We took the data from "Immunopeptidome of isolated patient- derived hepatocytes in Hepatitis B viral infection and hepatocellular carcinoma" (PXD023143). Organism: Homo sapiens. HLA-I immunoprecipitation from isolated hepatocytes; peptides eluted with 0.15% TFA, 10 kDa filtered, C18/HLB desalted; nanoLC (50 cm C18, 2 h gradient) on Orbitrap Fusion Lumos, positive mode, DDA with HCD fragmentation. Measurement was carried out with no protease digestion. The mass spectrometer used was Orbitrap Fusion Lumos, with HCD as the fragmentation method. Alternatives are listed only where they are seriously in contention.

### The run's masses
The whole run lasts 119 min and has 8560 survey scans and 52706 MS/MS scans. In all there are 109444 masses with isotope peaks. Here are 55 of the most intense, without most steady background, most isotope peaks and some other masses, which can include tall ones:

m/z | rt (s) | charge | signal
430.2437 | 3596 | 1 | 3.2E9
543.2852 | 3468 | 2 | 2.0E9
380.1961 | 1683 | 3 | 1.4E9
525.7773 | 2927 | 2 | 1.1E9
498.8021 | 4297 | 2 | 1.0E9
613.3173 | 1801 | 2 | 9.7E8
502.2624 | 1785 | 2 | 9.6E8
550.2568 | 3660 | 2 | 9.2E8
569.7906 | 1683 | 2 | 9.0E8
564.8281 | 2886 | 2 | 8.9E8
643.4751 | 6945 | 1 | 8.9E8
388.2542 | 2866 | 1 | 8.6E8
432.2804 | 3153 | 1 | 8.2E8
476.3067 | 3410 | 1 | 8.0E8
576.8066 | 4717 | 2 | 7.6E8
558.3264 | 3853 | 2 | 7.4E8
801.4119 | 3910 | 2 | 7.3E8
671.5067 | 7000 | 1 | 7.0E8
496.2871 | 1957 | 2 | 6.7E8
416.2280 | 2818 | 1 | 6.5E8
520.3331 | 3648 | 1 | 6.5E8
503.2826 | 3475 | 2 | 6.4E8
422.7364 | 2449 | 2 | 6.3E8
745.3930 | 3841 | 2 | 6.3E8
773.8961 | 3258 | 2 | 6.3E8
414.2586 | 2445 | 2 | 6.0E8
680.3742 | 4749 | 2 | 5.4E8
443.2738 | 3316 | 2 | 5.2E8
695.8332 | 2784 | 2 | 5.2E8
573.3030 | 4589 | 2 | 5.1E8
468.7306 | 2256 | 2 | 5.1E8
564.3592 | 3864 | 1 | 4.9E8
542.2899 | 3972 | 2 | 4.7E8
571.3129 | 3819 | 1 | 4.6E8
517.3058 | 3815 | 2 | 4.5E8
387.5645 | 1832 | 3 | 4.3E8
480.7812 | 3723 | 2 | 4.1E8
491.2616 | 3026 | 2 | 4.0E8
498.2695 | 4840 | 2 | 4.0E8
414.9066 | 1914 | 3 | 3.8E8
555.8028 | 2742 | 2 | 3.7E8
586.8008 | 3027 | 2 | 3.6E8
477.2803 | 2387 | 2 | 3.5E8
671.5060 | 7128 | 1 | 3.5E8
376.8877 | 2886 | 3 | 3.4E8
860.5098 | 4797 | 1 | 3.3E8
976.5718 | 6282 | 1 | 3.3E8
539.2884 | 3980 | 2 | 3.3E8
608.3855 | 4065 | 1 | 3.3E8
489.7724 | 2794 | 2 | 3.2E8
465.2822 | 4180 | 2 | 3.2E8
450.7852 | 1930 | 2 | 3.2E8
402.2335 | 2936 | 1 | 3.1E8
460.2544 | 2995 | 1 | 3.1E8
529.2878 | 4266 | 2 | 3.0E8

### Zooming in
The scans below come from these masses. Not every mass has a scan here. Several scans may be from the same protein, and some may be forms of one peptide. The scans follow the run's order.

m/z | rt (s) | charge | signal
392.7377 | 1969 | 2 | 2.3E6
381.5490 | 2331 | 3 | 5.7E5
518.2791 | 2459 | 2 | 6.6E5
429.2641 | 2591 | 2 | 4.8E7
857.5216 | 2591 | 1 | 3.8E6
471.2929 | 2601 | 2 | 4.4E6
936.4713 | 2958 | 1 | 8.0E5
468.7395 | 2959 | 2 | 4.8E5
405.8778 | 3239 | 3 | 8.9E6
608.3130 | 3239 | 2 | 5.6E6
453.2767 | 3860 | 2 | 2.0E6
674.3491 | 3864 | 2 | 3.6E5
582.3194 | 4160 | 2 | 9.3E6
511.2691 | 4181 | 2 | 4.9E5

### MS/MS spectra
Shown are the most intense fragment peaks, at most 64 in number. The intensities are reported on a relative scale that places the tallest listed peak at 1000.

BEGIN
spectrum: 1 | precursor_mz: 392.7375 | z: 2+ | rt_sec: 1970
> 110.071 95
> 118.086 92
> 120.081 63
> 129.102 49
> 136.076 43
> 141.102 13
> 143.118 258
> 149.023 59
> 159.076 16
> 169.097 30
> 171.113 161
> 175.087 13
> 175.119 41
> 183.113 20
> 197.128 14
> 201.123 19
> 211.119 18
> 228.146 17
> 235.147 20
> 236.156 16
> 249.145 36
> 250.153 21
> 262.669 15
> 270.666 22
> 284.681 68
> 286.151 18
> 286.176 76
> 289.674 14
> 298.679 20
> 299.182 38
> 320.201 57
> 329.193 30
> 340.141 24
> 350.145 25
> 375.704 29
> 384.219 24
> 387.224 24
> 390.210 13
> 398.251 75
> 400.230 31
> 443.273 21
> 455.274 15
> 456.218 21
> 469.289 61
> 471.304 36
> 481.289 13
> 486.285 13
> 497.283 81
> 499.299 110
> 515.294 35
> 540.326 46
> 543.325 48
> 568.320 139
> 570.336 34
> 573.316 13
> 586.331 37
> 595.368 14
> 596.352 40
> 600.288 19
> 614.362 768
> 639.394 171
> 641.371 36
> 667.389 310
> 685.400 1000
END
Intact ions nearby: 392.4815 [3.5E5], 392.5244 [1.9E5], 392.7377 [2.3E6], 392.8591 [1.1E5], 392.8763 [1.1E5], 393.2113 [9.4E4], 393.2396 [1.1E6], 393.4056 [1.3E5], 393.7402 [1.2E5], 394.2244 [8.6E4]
Ion assignments: 118.09 [y(1)+], 286.18 [y(3)+], 387.22 [y(4)+], 543.33 [y(5)+], 614.36 [y(6)+], 685.40 [y(7)+], 171.11 [b(2)+], 398.25 [b(4)+], 499.30 [b(5)+], 250.15 [b(5)++], 596.35 [b(6)+], 298.68 [b(6)++], 667.39 [b(7)+], 481.29 [b(5)-H2O+], 289.67 [b(6)-H2O++], 143.12 [a(2)+], 471.30 [a(5)+], 639.39 [a(7)+], 141.10 [int. PA-CO], 169.10 [int. PA], 228.15 [int. AR], 299.18 [int. AAR], 329.19 [int. ART], 400.23 [int. AART]
Putative IDs:
#1 VAARTPAV [99%]
Source protein: Tumor protein D54 (TPD52L2, O43399)

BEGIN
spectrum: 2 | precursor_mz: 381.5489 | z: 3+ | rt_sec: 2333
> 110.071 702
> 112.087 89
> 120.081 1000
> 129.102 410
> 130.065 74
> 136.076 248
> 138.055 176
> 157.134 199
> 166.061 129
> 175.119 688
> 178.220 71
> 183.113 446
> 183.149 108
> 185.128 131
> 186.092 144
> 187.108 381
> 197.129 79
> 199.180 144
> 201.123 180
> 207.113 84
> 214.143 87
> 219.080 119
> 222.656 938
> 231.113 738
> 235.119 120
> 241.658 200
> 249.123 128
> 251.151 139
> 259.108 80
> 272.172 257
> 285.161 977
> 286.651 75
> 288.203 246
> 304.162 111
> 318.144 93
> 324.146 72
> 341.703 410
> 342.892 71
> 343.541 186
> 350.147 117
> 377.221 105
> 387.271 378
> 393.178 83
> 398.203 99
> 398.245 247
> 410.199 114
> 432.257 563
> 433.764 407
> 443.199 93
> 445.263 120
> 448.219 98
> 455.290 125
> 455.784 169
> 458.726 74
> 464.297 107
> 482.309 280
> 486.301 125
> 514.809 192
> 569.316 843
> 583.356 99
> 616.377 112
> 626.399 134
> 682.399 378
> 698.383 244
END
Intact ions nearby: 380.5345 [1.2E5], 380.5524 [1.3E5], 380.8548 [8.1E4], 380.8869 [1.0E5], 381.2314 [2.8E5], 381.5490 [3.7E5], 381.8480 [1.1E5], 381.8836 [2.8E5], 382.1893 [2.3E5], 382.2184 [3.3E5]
Ion assignments: 175.12 [y(1)+], 304.16 [y(2)+], 432.26 [y(3)+], 569.32 [y(4)+], 285.16 [y(4)++], 682.40 [y(5)+], 341.70 [y(5)++], 398.25 [y(6)++], 433.76 [y(7)++], 259.11 [b(2)-H2O+], 249.12 [a(2)+], 157.13 [int. AL-CO], 185.13 [int. AL], 251.15 [int. IH], 110.07 [immonium H], 112.09 [immonium R-NH3], 120.08 [immonium F]
Putative IDs:
#1 EFALIHKER [99%]
Source protein: Ribose-phosphate pyrophosphokinase 2 (PRPS2, P11908)

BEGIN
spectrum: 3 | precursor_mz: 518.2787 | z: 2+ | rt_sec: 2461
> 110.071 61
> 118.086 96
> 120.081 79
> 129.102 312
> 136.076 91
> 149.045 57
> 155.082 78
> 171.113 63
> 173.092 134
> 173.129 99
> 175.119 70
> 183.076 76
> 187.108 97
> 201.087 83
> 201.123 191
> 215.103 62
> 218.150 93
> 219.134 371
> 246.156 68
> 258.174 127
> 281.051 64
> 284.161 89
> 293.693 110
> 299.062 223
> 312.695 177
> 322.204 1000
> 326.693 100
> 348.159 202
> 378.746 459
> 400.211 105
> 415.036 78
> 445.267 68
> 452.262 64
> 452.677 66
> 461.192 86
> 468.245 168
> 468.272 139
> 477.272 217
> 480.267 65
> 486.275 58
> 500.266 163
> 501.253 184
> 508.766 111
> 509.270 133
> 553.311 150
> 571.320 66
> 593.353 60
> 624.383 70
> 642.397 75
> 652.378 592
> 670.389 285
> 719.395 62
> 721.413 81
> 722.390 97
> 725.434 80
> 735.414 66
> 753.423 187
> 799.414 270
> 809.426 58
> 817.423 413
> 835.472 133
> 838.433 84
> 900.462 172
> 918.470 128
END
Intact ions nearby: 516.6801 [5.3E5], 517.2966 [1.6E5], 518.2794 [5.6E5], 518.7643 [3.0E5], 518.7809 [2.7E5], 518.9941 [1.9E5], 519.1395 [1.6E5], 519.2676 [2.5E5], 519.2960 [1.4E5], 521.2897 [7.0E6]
Ion assignments: 118.09 [y(1)+], 219.13 [y(2)+], 722.39 [y(6)+], 835.47 [y(7)+], 201.09 [b(2)+], 571.32 [b(5)+], 670.39 [b(6)+], 817.42 [b(7)+], 918.47 [b(8)+], 201.12 [y(2)-H2O+], 348.16 [y(3)-H2O+], 183.08 [b(2)-H2O+], 452.26 [b(4)-H2O+], 553.31 [b(5)-H2O+], 652.38 [b(6)-H2O+], 326.69 [b(6)-H2O++], 753.42 [b(7)-CH4SO+], 799.41 [b(7)-H2O+], 400.21 [b(7)-H2O++], 900.46 [b(8)-H2O+], 173.09 [a(2)+], 642.40 [a(6)+], 509.27 [p-H2O++]
Putative IDs:
#1 EAIRTVM[Oxidation]TV [99%]
Source protein: Pre-mRNA-splicing factor SYF1 (XAB2, Q9HCS7)

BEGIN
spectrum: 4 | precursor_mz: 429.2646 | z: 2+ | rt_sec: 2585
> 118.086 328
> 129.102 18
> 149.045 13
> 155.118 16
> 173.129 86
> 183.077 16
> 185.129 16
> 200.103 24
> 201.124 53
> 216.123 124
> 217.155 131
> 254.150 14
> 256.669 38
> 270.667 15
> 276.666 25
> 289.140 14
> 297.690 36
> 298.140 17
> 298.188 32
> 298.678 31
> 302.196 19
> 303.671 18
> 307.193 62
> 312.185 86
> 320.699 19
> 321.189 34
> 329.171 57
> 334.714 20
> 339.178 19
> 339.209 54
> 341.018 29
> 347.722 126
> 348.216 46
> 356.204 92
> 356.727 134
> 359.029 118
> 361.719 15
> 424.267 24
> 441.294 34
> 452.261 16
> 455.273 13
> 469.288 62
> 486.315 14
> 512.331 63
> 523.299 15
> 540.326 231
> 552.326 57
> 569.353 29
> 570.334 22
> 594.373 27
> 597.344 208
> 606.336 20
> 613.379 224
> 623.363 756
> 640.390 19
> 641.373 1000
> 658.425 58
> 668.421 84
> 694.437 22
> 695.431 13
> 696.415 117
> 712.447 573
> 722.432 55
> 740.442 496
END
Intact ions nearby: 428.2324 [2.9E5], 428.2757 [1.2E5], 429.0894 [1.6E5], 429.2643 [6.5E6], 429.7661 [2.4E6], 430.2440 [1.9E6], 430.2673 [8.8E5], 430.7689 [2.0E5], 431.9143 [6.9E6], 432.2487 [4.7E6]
Ion assignments: 118.09 [y(1)+], 217.16 [y(2)+], 658.43 [y(6)+], 200.10 [b(2)+], 356.20 [b(3)+], 469.29 [b(4)+], 540.33 [b(5)+], 270.67 [b(5)++], 641.37 [b(6)+], 321.19 [b(6)++], 740.44 [b(7)+], 183.08 [b(2)-NH3+], 339.18 [b(3)-NH3+], 452.26 [b(4)-NH3+], 523.30 [b(5)-NH3+], 623.36 [b(6)-H2O+], 312.19 [b(6)-H2O++], 722.43 [b(7)-H2O+], 361.72 [b(7)-H2O++], 441.29 [a(4)+], 512.33 [a(5)+], 613.38 [a(6)+], 712.45 [a(7)+], 173.13 [int. TV-CO], 185.13 [int. LA], 201.12 [int. TV]
Putative IDs:
#1 AQRLATVV [99%]
Source protein: Pre-mRNA-splicing factor SYF1 (XAB2, Q9HCS7)

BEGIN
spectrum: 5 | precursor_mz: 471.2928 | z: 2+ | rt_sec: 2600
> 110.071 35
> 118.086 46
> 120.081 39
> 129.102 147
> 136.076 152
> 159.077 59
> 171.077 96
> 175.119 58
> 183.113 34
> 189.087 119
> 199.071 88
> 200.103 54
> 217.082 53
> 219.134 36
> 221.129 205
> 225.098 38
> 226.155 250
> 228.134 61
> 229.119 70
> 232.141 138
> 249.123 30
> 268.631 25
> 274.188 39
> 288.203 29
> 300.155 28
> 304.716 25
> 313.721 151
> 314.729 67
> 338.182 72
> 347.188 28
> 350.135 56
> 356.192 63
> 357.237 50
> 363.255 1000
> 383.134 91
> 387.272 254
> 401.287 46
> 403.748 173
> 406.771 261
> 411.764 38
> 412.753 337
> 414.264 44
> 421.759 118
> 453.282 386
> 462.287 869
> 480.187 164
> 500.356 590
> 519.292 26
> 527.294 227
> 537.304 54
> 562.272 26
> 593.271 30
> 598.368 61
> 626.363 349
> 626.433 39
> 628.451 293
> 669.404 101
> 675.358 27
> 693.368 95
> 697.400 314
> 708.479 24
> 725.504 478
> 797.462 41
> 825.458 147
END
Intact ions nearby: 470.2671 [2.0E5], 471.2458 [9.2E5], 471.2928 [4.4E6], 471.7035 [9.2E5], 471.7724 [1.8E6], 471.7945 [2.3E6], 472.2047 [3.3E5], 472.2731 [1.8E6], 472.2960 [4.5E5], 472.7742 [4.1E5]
Ion assignments: 118.09 [y(1)+], 274.19 [y(2)+], 387.27 [y(3)+], 500.36 [y(4)+], 628.45 [y(5)+], 314.73 [y(5)++], 725.50 [y(6)+], 363.26 [y(6)++], 406.77 [y(7)++], 217.08 [b(2)+], 412.75 [b(7)++], 708.48 [y(6)-NH3+], 199.07 [b(2)-H2O+], 537.30 [b(5)-H2O+], 403.75 [b(7)-H2O++], 189.09 [a(2)+], 462.29 [p-H2O++], 226.16 [int. PK]
Putative IDs:
#1 ESPKILRV [99%]
Source protein: Coagulation factor XI (F11, P03951)

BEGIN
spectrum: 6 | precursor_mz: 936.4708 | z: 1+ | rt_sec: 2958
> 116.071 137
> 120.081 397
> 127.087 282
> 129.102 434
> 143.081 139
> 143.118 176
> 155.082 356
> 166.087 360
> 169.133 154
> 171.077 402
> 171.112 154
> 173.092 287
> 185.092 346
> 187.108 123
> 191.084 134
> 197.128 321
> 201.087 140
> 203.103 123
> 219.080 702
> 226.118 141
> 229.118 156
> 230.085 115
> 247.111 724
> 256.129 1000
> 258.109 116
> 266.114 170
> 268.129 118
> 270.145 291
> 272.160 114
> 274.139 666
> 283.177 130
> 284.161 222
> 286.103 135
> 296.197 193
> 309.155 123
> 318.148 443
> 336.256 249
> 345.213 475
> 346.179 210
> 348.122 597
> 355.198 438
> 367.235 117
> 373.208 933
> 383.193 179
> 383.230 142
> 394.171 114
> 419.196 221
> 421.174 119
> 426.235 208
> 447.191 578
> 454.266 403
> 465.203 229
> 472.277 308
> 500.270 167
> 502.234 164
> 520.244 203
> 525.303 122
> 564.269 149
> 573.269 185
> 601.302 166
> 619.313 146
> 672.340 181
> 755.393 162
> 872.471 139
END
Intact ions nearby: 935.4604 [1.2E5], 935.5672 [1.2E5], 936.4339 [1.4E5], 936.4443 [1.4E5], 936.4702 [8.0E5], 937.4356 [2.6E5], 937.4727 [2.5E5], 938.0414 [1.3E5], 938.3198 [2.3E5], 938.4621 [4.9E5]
Ion assignments: 465.20 [y(4)+], 564.27 [y(5)+], 203.10 [b(2)+], 274.14 [b(3)+], 373.21 [b(4)+], 472.28 [b(5)+], 619.31 [b(6)+], 229.12 [y(2)-H2O+], 447.19 [y(4)-H2O+], 500.27 [y(5)-CH4SO+], 355.20 [b(4)-H2O+], 454.27 [b(5)-H2O+], 601.30 [b(6)-H2O+], 672.34 [b(7)-H2O+], 755.39 [b(8)-CH4SO+], 345.21 [a(4)+], 872.47 [p-CH4SO+], 272.16 [int. TAV], 318.15 [int. VM[Oxidation]A], 346.18 [int. VVM[Oxidation]], 348.12 [int. M[Oxidation]AE]
Putative IDs:
#1 TTAVVM[Oxidation]AEV [99%]
Source protein: UDP-galactose translocator (SLC35A2, P78381)

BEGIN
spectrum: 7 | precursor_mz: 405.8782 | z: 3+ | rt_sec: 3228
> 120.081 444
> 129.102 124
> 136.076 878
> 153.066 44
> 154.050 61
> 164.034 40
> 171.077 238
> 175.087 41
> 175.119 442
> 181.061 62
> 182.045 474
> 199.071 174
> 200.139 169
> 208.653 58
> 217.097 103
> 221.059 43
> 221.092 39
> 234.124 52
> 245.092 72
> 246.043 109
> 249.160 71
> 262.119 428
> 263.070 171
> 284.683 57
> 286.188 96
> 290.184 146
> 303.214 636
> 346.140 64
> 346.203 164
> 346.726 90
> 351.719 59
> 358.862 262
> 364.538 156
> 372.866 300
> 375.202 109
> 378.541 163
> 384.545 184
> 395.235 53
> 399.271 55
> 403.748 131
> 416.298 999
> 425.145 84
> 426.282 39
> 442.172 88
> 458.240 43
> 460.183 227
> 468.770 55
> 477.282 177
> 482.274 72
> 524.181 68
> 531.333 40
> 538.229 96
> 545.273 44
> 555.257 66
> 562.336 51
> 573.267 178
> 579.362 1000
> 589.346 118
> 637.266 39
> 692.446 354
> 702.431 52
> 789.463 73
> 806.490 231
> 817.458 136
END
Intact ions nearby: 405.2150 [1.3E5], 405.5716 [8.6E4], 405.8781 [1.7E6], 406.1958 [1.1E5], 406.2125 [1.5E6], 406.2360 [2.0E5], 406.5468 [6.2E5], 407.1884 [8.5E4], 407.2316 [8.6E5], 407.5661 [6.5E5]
Ion assignments: 175.12 [y(1)+], 303.21 [y(2)+], 416.30 [y(3)+], 208.65 [y(3)++], 579.36 [y(4)+], 290.18 [y(4)++], 692.45 [y(5)+], 346.73 [y(5)++], 806.49 [y(6)+], 403.75 [y(6)++], 477.28 [y(7)++], 263.07 [b(2)+], 524.18 [b(4)+], 637.27 [b(5)+], 286.19 [y(2)-NH3+], 399.27 [y(3)-NH3+], 200.14 [y(3)-NH3++], 562.34 [y(4)-NH3+], 789.46 [y(6)-NH3+], 395.24 [y(6)-NH3++], 468.77 [y(7)-NH3++], 199.07 [b(2)-CH4SO+], 346.14 [b(3)-CH4SO+], 460.18 [b(4)-CH4SO+], 573.27 [b(5)-CH4SO+], 384.55 [p-CH4SO+++], 234.12 [int. FN-CO], 262.12 [int. FN], 375.20 [int. FNI], 120.08 [immonium F], 136.08 [immonium Y]
Putative IDs:
#1 DM[Oxidation]FNIYIKR [99%]
Source protein: Pre-mRNA-splicing factor SYF1 (XAB2, Q9HCS7)

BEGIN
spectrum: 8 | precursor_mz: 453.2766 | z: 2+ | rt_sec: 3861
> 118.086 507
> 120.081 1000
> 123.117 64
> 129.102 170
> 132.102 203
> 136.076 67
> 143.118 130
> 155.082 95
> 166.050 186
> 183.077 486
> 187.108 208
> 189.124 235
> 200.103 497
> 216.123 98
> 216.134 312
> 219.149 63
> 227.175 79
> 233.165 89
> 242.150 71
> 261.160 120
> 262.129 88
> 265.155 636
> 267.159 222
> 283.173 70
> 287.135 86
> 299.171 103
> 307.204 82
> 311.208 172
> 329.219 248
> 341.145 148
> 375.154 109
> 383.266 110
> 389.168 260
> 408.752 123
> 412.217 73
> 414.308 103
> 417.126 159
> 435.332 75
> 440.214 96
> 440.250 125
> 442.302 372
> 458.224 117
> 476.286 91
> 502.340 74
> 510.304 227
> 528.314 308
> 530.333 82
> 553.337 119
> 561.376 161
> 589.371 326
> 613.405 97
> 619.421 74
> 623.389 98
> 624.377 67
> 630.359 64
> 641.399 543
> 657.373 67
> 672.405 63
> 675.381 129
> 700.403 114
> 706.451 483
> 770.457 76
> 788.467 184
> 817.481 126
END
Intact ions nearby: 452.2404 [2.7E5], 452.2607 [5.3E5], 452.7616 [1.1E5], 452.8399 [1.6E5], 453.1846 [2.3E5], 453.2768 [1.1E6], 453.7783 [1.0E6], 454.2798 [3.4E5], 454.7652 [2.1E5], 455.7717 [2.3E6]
Ion assignments: 118.09 [y(1)+], 265.16 [y(2)+], 619.42 [y(5)+], 706.45 [y(6)+], 200.10 [b(2)+], 287.14 [b(3)+], 528.31 [b(5)+], 641.40 [b(6)+], 788.47 [b(7)+], 817.48 [y(7)-NH3+], 408.75 [y(7)-H2O++], 183.08 [b(2)-NH3+], 510.30 [b(5)-H2O+], 623.39 [b(6)-H2O+], 624.38 [b(6)-NH3+], 770.46 [b(7)-H2O+], 613.41 [a(6)+], 216.13 [int. SK], 227.18 [int. IL], 233.17 [int. LF-CO], 261.16 [int. LF], 311.21 [int. SKI-H2O], 329.22 [int. SKI], 442.30 [int. SKIL], 502.34 [int. KILF], 120.08 [immonium F]
Putative IDs:
#1 AQSKILFV [99%]
Source protein: Pre-mRNA-splicing factor SYF1 (XAB2, Q9HCS7)

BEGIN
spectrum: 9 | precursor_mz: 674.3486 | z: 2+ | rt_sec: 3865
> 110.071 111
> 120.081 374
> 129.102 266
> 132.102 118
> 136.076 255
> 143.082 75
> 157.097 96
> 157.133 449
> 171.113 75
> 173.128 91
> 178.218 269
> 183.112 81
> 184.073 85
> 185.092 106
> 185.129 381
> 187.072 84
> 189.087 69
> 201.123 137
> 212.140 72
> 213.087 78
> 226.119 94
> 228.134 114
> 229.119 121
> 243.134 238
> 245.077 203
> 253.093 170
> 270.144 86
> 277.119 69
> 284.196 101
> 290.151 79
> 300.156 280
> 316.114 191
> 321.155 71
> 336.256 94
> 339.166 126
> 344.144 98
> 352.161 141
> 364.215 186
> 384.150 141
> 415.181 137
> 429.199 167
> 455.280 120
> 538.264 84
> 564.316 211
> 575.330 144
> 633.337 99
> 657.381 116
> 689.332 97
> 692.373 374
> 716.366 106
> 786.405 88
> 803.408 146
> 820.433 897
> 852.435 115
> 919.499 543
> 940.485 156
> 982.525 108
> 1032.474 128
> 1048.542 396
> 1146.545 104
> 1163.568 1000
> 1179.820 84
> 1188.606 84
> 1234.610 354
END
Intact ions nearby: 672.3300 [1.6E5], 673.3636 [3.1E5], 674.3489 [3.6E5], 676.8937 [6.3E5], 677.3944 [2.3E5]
Ion assignments: 132.10 [y(1)+], 564.32 [y(4)+], 692.37 [y(5)+], 820.43 [y(6)+], 919.50 [y(7)+], 1048.54 [y(8)+], 1163.57 [y(9)+], 1234.61 [y(10)+], 185.13 [b(2)+], 300.16 [b(3)+], 429.20 [b(4)+], 940.49 [b(8)+], 243.13 [y(2)-H2O+], 803.41 [y(6)-NH3+], 1146.55 [y(9)-NH3+], 157.13 [a(2)+], 187.07 [int. AD], 201.12 [int. EV-CO], 228.13 [int. VQ], 229.12 [int. EV], 245.08 [int. DE], 277.12 [int. FE], 316.11 [int. ADE], 344.14 [int. DEV], 415.18 [int. ADEV], 120.08 [immonium F]
Putative IDs:
#1 IADEVQQRFEL [99%]
Source protein: L-2-hydroxyglutarate dehydrogenase, mitochondrial (L2HGDH, Q9H9P8)

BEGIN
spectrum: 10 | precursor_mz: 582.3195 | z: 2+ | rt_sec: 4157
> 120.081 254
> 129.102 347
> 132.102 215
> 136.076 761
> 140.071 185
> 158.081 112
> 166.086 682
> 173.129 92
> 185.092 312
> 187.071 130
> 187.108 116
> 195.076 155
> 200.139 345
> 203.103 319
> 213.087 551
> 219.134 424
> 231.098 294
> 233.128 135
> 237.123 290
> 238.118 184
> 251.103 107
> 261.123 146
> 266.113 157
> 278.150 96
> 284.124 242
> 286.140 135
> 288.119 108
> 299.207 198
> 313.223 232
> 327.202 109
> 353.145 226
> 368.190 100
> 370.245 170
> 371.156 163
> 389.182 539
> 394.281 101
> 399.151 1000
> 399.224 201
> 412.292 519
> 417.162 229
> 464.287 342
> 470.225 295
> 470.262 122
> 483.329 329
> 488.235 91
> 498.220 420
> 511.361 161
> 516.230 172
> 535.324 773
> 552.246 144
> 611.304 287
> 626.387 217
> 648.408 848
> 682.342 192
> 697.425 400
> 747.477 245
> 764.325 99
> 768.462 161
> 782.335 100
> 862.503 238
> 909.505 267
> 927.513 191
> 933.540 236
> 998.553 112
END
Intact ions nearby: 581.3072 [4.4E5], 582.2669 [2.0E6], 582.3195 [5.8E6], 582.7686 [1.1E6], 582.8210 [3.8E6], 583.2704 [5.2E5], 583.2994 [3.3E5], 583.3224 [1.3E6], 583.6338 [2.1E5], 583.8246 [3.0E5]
Ion assignments: 166.09 [y(1)+], 237.12 [y(2)+], 464.29 [y(4)+], 535.32 [y(5)+], 648.41 [y(6)+], 747.48 [y(7)+], 862.50 [y(8)+], 933.54 [y(9)+], 231.10 [b(2)+], 417.16 [b(4)+], 516.23 [b(5)+], 927.51 [b(9)+], 998.55 [b(10)+], 213.09 [b(2)-H2O+], 284.12 [b(3)-H2O+], 399.15 [b(4)-H2O+], 498.22 [b(5)-H2O+], 611.30 [b(6)-H2O+], 682.34 [b(7)-H2O+], 909.51 [b(9)-H2O+], 203.10 [a(2)+], 488.24 [a(5)+], 187.07 [int. AD], 200.14 [int. AK], 286.14 [int. ADV], 288.12 [int. TAD], 299.21 [int. AKV], 313.22 [int. IAK], 370.25 [int. AKVA], 399.22 [int. ADVI], 412.29 [int. VIAK], 120.08 [immonium F]
Putative IDs:
#1 ETADVIAKVAF [99%]
Source protein: Trafficking protein particle complex subunit 3 (TRAPPC3, O43617)

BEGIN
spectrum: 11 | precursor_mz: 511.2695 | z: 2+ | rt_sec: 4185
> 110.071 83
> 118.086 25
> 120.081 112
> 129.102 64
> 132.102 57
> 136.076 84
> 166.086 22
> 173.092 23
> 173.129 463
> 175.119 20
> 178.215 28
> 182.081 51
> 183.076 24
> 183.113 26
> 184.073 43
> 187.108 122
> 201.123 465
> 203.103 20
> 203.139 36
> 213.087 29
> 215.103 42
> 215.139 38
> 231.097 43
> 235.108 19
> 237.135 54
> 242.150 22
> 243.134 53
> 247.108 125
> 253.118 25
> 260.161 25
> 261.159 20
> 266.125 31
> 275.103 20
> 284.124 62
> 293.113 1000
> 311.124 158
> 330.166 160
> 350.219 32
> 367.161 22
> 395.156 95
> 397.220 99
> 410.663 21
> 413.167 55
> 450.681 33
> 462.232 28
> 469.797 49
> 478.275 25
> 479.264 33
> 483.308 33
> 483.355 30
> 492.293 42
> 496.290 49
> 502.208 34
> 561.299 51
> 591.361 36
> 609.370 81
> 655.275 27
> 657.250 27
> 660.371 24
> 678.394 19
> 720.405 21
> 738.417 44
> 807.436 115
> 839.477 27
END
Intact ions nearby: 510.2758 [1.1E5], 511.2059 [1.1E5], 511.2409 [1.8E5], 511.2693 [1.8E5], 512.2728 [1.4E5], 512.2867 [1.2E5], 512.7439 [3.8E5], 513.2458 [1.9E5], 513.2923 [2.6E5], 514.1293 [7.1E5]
Ion assignments: 132.10 [y(1)+], 260.16 [y(2)+], 397.22 [y(3)+], 496.29 [y(4)+], 609.37 [y(5)+], 738.42 [y(6)+], 183.08 [b(2)+], 284.12 [b(3)+], 413.17 [b(4)+], 242.15 [y(2)-H2O+], 243.13 [y(2)-NH3+], 478.28 [y(4)-H2O+], 479.26 [y(4)-NH3+], 720.41 [y(6)-H2O+], 395.16 [b(4)-H2O+], 110.07 [immonium H]
Putative IDs:
#1 [Gln->pyro-Glu]-QATELVHQL [99%]
Source protein: Microtubule organization protein AKNA (AKNA, Q7Z591)

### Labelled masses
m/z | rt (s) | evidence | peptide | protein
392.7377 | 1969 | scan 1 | VAARTPAV | TPD52L2
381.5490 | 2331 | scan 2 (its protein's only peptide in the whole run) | EFALIHKER | PRPS2 (rests on one peptide)
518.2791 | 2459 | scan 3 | EAIRTVM[Oxidation]TV | XAB2
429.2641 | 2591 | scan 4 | AQRLATVV | XAB2
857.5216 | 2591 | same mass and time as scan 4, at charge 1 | AQRLATVV | XAB2
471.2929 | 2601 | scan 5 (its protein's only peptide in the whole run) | ESPKILRV | F11 (rests on one peptide)
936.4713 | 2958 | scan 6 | TTAVVM[Oxidation]AEV | SLC35A2
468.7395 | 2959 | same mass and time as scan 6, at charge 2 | TTAVVM[Oxidation]AEV | SLC35A2
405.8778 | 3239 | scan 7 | DM[Oxidation]FNIYIKR | XAB2
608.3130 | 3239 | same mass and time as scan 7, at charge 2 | DM[Oxidation]FNIYIKR | XAB2
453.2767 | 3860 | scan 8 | AQSKILFV | XAB2
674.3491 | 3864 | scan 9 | IADEVQQRFEL | L2HGDH
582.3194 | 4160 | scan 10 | ETADVIAKVAF | TRAPPC3
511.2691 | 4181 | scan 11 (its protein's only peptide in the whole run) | [Gln->pyro-Glu]-QATELVHQL | AKNA (rests on one peptide)

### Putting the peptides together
- Scans 3, 4, 7 and 8: 4 peptides of Pre-mRNA-splicing factor SYF1 (XAB2, Q9HCS7). These scans cover residues 197-204, 281-289, 630-638 and 791-798 of its 855 residues.